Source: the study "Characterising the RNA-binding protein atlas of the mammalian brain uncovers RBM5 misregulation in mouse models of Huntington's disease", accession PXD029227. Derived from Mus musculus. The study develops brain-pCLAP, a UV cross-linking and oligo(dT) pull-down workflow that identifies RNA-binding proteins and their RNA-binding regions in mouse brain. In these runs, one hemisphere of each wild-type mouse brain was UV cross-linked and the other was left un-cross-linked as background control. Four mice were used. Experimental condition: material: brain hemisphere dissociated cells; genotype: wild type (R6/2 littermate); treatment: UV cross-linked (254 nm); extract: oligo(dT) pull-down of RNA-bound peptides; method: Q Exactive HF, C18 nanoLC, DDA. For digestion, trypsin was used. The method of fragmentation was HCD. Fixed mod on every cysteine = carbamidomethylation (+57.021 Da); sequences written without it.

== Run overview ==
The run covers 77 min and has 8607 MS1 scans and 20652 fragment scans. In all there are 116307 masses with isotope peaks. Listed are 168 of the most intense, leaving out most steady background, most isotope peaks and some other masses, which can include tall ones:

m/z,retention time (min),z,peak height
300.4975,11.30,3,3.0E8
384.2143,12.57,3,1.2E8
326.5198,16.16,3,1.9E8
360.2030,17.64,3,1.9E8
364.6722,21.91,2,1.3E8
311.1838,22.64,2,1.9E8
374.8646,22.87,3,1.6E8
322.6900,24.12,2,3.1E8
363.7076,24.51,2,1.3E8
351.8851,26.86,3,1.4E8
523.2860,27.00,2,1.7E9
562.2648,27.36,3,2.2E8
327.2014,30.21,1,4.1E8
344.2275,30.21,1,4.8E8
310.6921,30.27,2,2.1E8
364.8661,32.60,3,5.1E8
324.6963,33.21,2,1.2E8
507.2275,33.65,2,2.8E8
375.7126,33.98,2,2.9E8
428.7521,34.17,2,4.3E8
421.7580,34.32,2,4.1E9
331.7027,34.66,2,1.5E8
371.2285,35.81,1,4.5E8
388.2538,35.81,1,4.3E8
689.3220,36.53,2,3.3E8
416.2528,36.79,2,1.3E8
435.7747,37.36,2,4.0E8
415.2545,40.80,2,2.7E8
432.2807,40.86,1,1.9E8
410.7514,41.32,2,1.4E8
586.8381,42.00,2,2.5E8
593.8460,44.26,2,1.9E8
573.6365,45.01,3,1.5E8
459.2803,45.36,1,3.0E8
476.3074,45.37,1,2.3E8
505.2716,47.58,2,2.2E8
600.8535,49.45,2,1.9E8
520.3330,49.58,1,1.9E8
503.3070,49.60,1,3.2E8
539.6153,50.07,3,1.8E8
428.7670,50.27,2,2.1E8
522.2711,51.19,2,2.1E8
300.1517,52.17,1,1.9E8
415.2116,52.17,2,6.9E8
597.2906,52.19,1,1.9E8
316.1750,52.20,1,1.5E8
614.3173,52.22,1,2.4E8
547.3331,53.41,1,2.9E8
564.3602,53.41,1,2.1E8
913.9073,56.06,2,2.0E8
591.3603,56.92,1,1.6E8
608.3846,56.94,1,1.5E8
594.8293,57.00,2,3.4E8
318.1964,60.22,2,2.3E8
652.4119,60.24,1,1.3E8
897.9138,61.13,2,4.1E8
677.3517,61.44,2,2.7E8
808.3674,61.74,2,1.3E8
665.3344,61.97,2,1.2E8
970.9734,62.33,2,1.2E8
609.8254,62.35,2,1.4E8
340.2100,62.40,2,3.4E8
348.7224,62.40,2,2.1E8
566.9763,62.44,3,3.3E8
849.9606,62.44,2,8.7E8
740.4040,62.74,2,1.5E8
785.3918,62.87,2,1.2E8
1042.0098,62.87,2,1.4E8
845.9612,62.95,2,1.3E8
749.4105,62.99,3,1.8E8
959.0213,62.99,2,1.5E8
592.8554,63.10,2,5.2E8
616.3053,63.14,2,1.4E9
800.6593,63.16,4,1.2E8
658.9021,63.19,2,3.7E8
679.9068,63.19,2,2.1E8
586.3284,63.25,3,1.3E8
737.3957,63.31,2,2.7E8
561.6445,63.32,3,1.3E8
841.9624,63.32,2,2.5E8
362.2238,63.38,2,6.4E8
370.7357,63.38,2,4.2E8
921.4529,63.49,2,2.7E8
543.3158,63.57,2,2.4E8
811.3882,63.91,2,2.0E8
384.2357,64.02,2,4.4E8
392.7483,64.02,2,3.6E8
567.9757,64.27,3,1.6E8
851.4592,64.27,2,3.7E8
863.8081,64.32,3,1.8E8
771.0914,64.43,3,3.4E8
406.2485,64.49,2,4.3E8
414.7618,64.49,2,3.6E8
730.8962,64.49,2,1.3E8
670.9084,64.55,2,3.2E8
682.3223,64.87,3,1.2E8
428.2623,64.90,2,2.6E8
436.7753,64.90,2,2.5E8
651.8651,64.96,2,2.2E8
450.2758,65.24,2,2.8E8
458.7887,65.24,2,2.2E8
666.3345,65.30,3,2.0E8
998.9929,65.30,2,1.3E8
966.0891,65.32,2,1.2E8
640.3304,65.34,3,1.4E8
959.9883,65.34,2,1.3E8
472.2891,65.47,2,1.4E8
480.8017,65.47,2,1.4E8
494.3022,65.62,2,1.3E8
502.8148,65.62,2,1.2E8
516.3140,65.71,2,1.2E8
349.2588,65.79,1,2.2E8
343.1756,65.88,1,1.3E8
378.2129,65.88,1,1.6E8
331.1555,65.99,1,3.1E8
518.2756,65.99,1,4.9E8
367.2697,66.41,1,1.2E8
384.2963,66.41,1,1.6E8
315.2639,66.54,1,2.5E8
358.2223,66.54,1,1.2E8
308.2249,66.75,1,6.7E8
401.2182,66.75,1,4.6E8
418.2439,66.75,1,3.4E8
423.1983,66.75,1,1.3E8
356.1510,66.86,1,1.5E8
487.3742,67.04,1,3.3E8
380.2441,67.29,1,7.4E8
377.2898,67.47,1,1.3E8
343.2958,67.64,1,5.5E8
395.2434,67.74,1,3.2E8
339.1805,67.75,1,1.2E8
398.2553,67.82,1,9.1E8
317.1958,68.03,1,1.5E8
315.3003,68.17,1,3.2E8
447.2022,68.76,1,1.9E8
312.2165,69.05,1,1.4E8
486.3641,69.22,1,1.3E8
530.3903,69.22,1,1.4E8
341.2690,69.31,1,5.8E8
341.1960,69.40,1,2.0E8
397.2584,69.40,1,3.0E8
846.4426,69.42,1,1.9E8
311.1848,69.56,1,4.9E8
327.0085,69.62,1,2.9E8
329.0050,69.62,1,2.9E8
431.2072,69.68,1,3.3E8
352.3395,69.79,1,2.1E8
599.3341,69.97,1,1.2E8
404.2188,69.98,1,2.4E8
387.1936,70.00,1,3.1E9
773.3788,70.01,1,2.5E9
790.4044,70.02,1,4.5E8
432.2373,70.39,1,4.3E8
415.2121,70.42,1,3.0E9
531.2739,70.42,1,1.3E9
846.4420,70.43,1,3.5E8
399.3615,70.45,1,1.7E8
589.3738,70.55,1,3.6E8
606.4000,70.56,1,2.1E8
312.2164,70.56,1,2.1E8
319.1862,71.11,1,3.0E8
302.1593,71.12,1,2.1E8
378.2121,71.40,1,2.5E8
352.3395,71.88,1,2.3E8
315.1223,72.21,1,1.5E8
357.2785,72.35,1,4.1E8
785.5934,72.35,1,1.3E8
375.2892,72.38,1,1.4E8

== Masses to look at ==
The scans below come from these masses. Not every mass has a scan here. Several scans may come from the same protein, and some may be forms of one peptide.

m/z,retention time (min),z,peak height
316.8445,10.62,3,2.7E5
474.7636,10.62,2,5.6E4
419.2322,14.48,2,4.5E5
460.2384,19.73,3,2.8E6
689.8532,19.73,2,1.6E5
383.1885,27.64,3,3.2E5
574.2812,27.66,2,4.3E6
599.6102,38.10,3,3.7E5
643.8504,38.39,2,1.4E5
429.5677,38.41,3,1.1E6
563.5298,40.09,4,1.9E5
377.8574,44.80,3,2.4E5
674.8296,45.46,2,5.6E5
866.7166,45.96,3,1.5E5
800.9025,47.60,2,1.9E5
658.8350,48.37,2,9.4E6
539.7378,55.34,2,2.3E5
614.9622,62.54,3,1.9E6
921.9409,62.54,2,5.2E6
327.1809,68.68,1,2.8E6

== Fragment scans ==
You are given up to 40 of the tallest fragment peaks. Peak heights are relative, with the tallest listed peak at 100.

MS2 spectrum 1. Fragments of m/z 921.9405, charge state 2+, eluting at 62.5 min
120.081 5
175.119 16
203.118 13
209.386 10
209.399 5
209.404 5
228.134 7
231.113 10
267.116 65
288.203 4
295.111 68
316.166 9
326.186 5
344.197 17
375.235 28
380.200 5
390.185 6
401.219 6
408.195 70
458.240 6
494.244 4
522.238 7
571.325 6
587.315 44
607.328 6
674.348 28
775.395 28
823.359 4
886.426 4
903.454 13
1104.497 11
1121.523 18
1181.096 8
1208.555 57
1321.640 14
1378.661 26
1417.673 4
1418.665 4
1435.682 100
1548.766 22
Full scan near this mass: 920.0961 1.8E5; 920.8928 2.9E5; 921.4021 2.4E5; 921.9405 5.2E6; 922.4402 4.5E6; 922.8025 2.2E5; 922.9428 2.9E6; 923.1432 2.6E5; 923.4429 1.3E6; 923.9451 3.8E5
Candidate peptides:
1. M[Oxidation]FIGGLSW[Dioxidation]QTSPDSLR	90%
Source protein: RNA-binding protein Musashi homolog 2 (Msi2, Q920Q6)
Fragment assignments: immonium F = 120.081, y1 = 175.119, IGG internal = 228.134, b2-64 = 231.113, a2 = 267.116, y2 = 288.203, b2 = 295.111, b3-64 = 344.197, y3 = 375.235, a3 = 380.200, b3-18 = 390.185, b4-64 = 401.219, b3 = 408.195, b5-64 = 458.240, a5 = 494.244, b5 = 522.238, b6-64 = 571.325, y5 = 587.315, y6 = 674.348, y7 = 775.395, y8-17 = 886.426, y8 = 903.454, y9-17 = 1104.497, y9 = 1121.523, y10 = 1208.555, y11 = 1321.640, y12 = 1378.661, y13-18 = 1417.673, y13-17 = 1418.665, y13 = 1435.682, y14 = 1548.766

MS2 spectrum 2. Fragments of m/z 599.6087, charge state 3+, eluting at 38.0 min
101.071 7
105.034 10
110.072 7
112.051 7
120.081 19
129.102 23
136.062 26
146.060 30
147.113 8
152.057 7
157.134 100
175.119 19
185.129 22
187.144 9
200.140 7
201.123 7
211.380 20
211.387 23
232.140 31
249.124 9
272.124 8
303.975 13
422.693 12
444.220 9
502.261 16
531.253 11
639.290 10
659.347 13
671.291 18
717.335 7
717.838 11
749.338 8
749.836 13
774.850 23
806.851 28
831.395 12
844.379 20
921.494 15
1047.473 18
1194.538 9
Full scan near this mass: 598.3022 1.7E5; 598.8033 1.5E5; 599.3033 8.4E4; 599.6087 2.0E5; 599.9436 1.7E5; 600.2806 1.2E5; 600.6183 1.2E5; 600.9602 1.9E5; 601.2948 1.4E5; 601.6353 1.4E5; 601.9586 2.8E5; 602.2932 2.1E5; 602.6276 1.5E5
Candidate peptides:
1. AIDGVM[Oxidation]FSEGDKSPDGR	99%
Source protein: Neural cell adhesion molecule 2 (Ncam2, O35136)
Fragment assignments: immonium F = 120.081, a2 = 157.134, y1 = 175.119, b2 = 185.129, y2 = 232.140, DGV internal = 272.124, y4 = 444.220, y5 = 531.253, y12-64^2 = 639.290, y6 = 659.347, y12^2 = 671.291, y14-64^2 = 717.335, y14-64^2 isotope = 717.838, y14^2 = 749.338, y14^2 isotope = 749.836, y15-64^2 = 774.850, y15^2 = 806.851, y8 = 831.395, y10 = 1047.473, y11 = 1194.538

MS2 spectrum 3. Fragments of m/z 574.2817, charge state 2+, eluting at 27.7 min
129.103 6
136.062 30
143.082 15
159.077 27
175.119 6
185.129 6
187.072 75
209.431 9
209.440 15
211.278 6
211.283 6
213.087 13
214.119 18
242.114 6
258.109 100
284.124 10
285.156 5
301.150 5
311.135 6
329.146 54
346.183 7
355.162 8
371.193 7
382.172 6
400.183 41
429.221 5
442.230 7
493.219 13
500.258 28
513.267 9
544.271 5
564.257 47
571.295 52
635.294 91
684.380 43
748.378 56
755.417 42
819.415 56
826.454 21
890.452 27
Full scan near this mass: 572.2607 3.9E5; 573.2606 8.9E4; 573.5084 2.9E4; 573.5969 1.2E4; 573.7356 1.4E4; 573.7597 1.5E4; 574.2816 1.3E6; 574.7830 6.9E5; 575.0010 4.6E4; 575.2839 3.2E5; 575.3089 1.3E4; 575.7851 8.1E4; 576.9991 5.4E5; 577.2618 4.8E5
Candidate peptides:
1. DAAAALAAM[Oxidation]NGR	99%
Source protein: Nucleolysin TIAR (Tial1, P70318)
Fragment assignments: AA internal = 143.082, a2 = 159.077, y1 = 175.119, AL internal = 185.129, b2 = 187.072, AAA internal = 214.119, b3 = 258.109, AAAA internal = 285.156, a4 = 301.150, b4-18 = 311.135, b4 = 329.146, y3 = 346.183, b5-18 = 382.172, b5 = 400.183, y4-64 = 429.221, y4 = 493.219, y5-64 = 500.258, b6 = 513.267, y5 = 564.257, y6-64 = 571.295, y6 = 635.294, y7-64 = 684.380, y7 = 748.378, y8-64 = 755.417, y8 = 819.415, y9-64 = 826.454, y9 = 890.452

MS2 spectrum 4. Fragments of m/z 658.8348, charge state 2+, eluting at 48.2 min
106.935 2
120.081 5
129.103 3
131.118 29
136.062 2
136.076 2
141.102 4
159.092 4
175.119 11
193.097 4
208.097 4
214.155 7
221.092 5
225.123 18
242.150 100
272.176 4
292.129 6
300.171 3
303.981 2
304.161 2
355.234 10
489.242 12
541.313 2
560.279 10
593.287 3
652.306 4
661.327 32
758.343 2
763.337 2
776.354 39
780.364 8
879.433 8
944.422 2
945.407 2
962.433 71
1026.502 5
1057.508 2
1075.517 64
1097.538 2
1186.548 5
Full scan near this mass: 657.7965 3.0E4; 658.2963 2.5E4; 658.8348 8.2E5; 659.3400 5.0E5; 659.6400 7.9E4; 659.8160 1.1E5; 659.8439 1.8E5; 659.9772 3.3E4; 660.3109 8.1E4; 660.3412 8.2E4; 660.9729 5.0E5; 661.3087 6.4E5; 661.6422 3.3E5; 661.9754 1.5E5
Candidate peptides:
1. LQLWDTAGQER	70%
2. LQIWDTAGQER	25%
Mass alone cannot separate the I and L versions.
Source protein: Ras-related protein Rab-6A (Rab6a, P35279) (or a close relative)
Fragment assignments under the best match: immonium W = 159.092, y1 = 175.119, a2 = 214.155, b2-17 = 225.123, b2 = 242.150, LW-28 internal = 272.176, LW internal = 300.171, y2 = 304.161, b3 = 355.234, y4 = 489.242, b4 = 541.313, y5 = 560.279, y10-18^2 = 593.287, y6 = 661.327, y7-18 = 758.343, y7 = 776.354, y8-18 = 944.422, y8-17 = 945.407, y8 = 962.433, y9-18 = 1057.508, y9 = 1075.517, y10-17 = 1186.548
Apparently also in the isolation window: GYAFVQYANER, 2+, precursor 659.32. Ions: b2 = 221.092, b3 = 292.129, y5 = 652.306, y6 = 780.364, y7 = 879.433, y8 = 1026.502, y9 = 1097.538

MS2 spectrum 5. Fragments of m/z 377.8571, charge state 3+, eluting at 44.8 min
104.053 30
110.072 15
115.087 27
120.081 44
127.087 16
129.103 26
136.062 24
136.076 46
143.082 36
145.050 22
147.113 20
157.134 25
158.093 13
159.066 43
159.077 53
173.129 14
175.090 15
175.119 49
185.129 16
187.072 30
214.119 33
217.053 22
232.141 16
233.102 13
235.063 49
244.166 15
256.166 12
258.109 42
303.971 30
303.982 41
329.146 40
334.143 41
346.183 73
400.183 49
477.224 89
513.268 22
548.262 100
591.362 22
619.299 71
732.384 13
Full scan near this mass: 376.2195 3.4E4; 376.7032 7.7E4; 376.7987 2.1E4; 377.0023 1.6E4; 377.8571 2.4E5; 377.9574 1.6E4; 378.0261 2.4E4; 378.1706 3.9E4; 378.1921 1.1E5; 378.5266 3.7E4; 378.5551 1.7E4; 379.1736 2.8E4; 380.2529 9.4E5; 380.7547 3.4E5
Compared with scan 3, the neutral mass is about 16.00 Da lighter. Recurring here: that scan's b2, b3, b4, b5, b6, y1 and y3. Moved by the same mass: that scan's y4 to 477.224, y5 to 548.262, y6 to 619.299, y7 to 732.384.
Candidate peptides:
1. DAAAALAAMNGR	99%
Source protein: Nucleolysin TIAR (Tial1, P70318)
Fragment assignments: immonium M = 104.053, AA-28 internal = 115.087, AA internal = 143.082, AL-28 internal = 157.134, y1-17 = 158.093, a2 = 159.077, y1 = 175.119, AL internal = 185.129, b2 = 187.072, AAA internal = 214.119, y2 = 232.141, AAL internal = 256.166, b3 = 258.109, b4 = 329.146, y3 = 346.183, b5 = 400.183, y4 = 477.224, b6 = 513.268, y5 = 548.262, y6 = 619.299, y7 = 732.384

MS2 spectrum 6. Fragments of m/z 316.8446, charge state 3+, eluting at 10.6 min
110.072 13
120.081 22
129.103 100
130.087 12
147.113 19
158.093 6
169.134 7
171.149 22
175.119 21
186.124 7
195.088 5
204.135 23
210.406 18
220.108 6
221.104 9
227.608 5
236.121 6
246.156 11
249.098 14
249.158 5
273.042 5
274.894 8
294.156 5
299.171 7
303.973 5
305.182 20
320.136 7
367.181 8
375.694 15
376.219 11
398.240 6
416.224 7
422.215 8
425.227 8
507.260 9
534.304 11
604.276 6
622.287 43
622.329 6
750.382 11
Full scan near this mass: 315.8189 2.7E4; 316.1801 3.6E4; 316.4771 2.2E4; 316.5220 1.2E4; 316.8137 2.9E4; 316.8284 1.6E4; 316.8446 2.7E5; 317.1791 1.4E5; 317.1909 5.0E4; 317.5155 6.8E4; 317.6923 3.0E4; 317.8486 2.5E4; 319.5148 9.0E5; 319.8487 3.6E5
Candidate peptides:
1. VVKDMATGK	99%
Source protein: Nucleolysin TIAR (Tial1, P70318) (or a close relative)
Fragment assignments: y1-18 = 129.103, y1-17 = 130.087, y1 = 147.113, a2 = 171.149, y2-18 = 186.124, y2 = 204.135, y3 = 305.182, y7-17^2 = 367.181, y7^2 = 375.694, y4 = 376.219, y8-18^2 = 416.224, y8^2 = 425.227, y5 = 507.260, y6-18 = 604.276, y6 = 622.287, y7 = 750.382

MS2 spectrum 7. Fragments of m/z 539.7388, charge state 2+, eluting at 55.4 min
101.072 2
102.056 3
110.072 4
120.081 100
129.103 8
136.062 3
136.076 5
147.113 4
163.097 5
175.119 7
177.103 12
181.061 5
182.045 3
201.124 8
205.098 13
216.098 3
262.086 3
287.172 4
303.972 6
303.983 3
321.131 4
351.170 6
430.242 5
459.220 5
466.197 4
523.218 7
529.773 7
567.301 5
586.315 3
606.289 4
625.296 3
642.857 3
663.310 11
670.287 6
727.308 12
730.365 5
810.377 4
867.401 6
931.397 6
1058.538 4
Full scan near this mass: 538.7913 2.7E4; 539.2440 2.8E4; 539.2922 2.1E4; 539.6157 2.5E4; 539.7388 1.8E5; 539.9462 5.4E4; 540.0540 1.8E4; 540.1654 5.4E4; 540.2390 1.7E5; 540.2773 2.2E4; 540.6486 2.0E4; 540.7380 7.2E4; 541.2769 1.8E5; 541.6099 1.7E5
Candidate peptides:
1. FGFGFGN[Deamidated]GM[Oxidation]K	99%
Source protein: A-kinase anchor protein 8-like (Akap8l, Q9R0L7)
Fragment assignments: immonium F = 120.081, y1-18 = 129.103, y1 = 147.113, a2 = 177.103, b2 = 205.098, y3-64 = 287.172, y3 = 351.170, y5-64 = 459.220, y4 = 466.197, y5 = 523.218, y6-64 = 606.289, y7-64 = 663.310, y6 = 670.287, y7 = 727.308, y8-64 = 810.377, y9-64 = 867.401, y9 = 931.397

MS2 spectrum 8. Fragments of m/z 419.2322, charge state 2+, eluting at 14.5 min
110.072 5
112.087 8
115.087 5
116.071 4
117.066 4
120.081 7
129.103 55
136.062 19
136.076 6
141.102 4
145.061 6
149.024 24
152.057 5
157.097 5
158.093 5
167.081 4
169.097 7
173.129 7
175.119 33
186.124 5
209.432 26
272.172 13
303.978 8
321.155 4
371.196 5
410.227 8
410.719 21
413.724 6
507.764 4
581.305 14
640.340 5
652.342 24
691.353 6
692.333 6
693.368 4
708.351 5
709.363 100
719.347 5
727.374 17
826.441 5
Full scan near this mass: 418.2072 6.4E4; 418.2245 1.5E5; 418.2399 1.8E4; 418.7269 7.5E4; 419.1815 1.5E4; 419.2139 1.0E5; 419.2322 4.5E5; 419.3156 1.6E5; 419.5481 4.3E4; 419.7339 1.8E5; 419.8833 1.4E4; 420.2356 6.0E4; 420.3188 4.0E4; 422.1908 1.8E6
Candidate peptides:
1. KGGEKYR	95%
Source protein: SPOT2 (Dbpht2, Q8IWX3)
Fragment assignments: immonium R-17 = 112.087, immonium Y = 136.076, y1-17 = 158.093, b2-17 = 169.097, y1 = 175.119, b2 = 186.124, y2-17 = 321.155, p-18^2 = 410.227, p-17^2 = 410.719, y5 = 652.342, y6-18 = 691.353, y6-17 = 692.333, y6 = 709.363

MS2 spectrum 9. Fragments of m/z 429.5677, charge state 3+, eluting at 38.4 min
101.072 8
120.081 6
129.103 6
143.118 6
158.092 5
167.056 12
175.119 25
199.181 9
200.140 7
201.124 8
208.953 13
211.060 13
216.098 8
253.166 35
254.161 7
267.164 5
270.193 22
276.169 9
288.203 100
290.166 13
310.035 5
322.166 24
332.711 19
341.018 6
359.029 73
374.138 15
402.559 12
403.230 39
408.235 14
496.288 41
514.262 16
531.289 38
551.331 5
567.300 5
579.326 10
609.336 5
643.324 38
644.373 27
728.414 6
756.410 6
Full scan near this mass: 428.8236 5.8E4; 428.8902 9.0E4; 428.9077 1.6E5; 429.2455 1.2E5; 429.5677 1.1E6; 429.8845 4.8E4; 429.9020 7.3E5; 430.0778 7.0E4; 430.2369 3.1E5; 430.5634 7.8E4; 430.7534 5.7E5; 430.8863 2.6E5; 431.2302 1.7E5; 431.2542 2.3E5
Candidate peptides:
1. LRPEM[Oxidation]LQDLR	99%
Source protein: Neuron-specific calcium-binding protein hippocalcin (Hpca, P84075)
Fragment assignments: immonium Q = 101.072, y1-17 = 158.092, y1 = 175.119, b2-17 = 253.166, RP internal = 254.161, b2 = 270.193, y2 = 288.203, b5^2 = 322.166, PEM[Oxidation] internal = 374.138, y3 = 403.230, p-64^3 = 408.235, b4 = 496.288, y4-17 = 514.262, y4 = 531.289, b5-64 = 579.326, b5 = 643.324, y5 = 644.373, a6 = 728.414, b6 = 756.410

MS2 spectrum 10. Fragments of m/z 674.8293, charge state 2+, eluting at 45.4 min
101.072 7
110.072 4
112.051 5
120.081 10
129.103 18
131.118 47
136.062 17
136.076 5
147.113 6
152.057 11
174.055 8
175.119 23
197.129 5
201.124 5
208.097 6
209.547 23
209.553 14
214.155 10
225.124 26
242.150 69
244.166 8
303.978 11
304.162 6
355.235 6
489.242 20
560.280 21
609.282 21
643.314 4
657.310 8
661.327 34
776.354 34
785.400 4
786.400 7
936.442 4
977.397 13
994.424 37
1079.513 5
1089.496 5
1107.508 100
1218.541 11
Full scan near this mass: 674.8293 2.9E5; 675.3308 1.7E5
Candidate peptides:
1. LQIW[Dioxidation]DTAGQER	65%
2. LQLW[Dioxidation]DTAGQER	25%
Mass alone cannot separate the I and L versions.
Source protein: Ras-related protein Rab-6A (Rab6a, P35279) (or a close relative)
Fragment assignments under the best match: immonium Q = 101.072, y1 = 175.119, a2 = 214.155, b2-17 = 225.124, b2 = 242.150, y2 = 304.162, b3 = 355.235, y4 = 489.242, y5 = 560.280, y10-18^2 = 609.282, y6-18 = 643.314, y6 = 661.327, y7 = 776.354, y8-17 = 977.397, y8 = 994.424, y9-18 = 1089.496, y9 = 1107.508, y10-17 = 1218.541

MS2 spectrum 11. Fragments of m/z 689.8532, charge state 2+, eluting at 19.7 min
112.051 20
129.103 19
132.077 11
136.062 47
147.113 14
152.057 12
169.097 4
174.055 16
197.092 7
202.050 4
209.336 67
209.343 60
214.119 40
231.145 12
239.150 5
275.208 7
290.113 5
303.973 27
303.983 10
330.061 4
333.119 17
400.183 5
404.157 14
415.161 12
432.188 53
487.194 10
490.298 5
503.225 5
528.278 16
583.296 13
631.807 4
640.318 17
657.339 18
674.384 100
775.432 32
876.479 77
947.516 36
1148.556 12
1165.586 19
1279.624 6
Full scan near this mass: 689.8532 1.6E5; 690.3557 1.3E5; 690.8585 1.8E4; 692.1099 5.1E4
Candidate peptides:
1. VNW[Dioxidation]ATTPSSQKK	90%
Source protein: Nucleolysin TIAR (Tial1, P70318) (or a close relative)
Fragment assignments: y1-18 = 129.103, y1 = 147.113, b2-17 = 197.092, b2 = 214.119, y2 = 275.208, W[Dioxidation]A internal = 290.113, NW[Dioxidation] internal = 333.119, PSSQ internal = 400.183, NW[Dioxidation]A internal = 404.157, b3-17 = 415.161, b3 = 432.188, y4 = 490.298, b4 = 503.225, PSSQK internal = 528.278, y10^2 = 583.296, y11-17^2 = 631.807, y11^2 = 640.318, y6 = 674.384, y7 = 775.432, y8 = 876.479, y9 = 947.516, y10-17 = 1148.556, y10 = 1165.586, y11 = 1279.624

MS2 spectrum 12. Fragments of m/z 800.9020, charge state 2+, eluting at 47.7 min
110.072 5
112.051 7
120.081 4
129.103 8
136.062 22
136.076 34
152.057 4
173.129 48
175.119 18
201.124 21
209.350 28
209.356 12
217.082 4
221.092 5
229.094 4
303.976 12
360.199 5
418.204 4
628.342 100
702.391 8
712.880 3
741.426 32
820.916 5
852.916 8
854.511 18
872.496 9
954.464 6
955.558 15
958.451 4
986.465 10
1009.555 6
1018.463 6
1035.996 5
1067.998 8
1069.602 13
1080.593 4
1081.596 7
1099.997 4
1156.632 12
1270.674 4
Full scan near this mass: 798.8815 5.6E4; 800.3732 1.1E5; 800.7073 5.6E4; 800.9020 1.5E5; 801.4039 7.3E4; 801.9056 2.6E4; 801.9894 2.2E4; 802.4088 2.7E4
Candidate peptides:
1. TDNNSNTLLPLQDR	99%
Source protein: Cytoplasmic polyadenylation element binding protein 2 (Cpeb2, E9Q5X2)
Fragment assignments: y1 = 175.119, b2 = 217.082, NN internal = 229.094, y3 = 418.204, y5 = 628.342, y6 = 741.426, y7 = 854.511, y8 = 955.558, y9 = 1069.602, y10 = 1156.632, y11 = 1270.674

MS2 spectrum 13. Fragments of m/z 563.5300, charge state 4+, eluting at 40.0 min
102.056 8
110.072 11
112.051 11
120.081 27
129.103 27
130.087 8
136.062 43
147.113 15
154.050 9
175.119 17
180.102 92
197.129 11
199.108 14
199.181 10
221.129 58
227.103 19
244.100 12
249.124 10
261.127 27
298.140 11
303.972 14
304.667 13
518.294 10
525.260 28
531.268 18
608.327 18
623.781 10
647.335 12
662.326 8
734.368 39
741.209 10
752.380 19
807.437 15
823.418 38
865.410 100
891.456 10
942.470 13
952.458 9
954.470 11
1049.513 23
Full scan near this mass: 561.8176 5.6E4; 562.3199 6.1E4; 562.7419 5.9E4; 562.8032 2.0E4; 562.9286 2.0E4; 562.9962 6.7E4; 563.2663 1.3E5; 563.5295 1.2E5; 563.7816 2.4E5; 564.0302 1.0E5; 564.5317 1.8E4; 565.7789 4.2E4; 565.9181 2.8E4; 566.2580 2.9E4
Candidate peptides:
1. TFTGEHVVALM[Oxidation]PEAGSPQHAR	90%
Source protein: Ganglioside-induced differentiation-associated protein 1-like 1 (Gdap1l1, Q8VE33)
Fragment assignments: immonium E = 102.056, immonium H = 110.072, immonium F = 120.081, y1 = 175.119, a2 = 221.129, b2 = 249.124, PEA internal = 298.140, y5^2 = 304.667, y10^2 = 525.260, y5 = 608.327, y7-18 = 734.368, y7 = 752.380, y8 = 823.418, b9 = 942.470, y9 = 952.458, y10 = 1049.513

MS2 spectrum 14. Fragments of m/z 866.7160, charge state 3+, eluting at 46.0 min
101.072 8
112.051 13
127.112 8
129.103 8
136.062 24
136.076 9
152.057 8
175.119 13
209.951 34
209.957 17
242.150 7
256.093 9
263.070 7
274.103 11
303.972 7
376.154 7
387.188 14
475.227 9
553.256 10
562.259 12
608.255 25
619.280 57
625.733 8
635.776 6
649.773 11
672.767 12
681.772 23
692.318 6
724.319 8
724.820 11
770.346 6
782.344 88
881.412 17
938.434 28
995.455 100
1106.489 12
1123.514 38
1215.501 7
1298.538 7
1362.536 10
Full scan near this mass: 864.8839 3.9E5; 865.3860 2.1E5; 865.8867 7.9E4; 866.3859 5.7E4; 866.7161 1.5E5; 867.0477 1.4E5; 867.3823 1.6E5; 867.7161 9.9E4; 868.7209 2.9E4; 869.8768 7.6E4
Candidate peptides:
1. LDMM[Dioxidation]PHLETDM[Oxidation]IQGGVYGSGGGER	20%
2. LDM[Dioxidation]MPHLETDM[Oxidation]IQGGVYGSGGGER	15%
The peaks do not settle the modification site.
Source protein: A-kinase anchor protein 8-like (Akap8l, Q9R0L7), if the peptide is right
Fragment assignments under the best match: immonium Q = 101.072, immonium Y = 136.076, y1 = 175.119, IQ internal = 242.150, DM[Oxidation] internal = 263.070, DM[Oxidation]I internal = 376.154, y5 = 475.227, y12-18^2 = 553.256, y6 = 562.259, b10^2 = 608.255, y7 = 619.280, b11-18^2 = 672.767, b11^2 = 681.772, y14^2 = 692.318, y8 = 782.344, y9 = 881.412, y10 = 938.434, y11 = 995.455, y12-17 = 1106.489, y12 = 1123.514, b10 = 1215.501, b11-64 = 1298.538, b11 = 1362.536

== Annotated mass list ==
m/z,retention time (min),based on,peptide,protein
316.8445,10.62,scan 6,VVKDMATGK,Tial1 (or a close relative)
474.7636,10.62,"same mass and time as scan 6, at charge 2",VVKDMATGK,Tial1 (or a close relative)
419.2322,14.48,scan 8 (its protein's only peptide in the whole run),KGGEKYR,Dbpht2 (rests on one peptide)
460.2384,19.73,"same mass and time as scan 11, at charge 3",VNW[Dioxidation]ATTPSSQKK,Tial1 (or a close relative)
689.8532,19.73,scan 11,VNW[Dioxidation]ATTPSSQKK,Tial1 (or a close relative)
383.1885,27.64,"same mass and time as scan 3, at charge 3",DAAAALAAM[Oxidation]NGR,Tial1
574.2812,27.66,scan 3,DAAAALAAM[Oxidation]NGR,Tial1
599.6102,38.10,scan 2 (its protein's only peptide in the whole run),AIDGVM[Oxidation]FSEGDKSPDGR,Ncam2 (rests on one peptide)
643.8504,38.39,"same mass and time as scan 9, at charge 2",LRPEM[Oxidation]LQDLR,Hpca
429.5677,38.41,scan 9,LRPEM[Oxidation]LQDLR,Hpca
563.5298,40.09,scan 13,TFTGEHVVALM[Oxidation]PEAGSPQHAR,Gdap1l1
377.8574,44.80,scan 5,DAAAALAAMNGR,Tial1
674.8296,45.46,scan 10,LQIW[Dioxidation]DTAGQER (I or L uncertain),Rab6a (or a close relative)
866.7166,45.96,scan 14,LDMM[Dioxidation]PHLETDM[Oxidation]IQGGVYGSGGGER (only a guess),"Akap8l, if the peptide is right"
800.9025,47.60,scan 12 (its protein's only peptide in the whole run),TDNNSNTLLPLQDR,Cpeb2 (rests on one peptide)
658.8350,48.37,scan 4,LQLWDTAGQER (I or L uncertain),Rab6a (or a close relative)
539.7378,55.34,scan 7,FGFGFGN[Deamidated]GM[Oxidation]K,Akap8l
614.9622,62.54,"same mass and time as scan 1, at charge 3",M[Oxidation]FIGGLSW[Dioxidation]QTSPDSLR,Msi2
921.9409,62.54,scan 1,M[Oxidation]FIGGLSW[Dioxidation]QTSPDSLR,Msi2
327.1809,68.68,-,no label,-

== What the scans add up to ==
- Scans 3, 5, 6 and 11: 3 peptides of Nucleolysin TIAR (Tial1, P70318). These scans cover residues 77-88, 97-108 and 145-153 of its 392 residues. 2 of the peptides could also come from a close relative.
- Scans 4 and 10: 2 peptides of Ras-related protein Rab-6A (Rab6a, P35279). These scans cover residues 64-74 of its 208 residues. Each could also come from a close relative.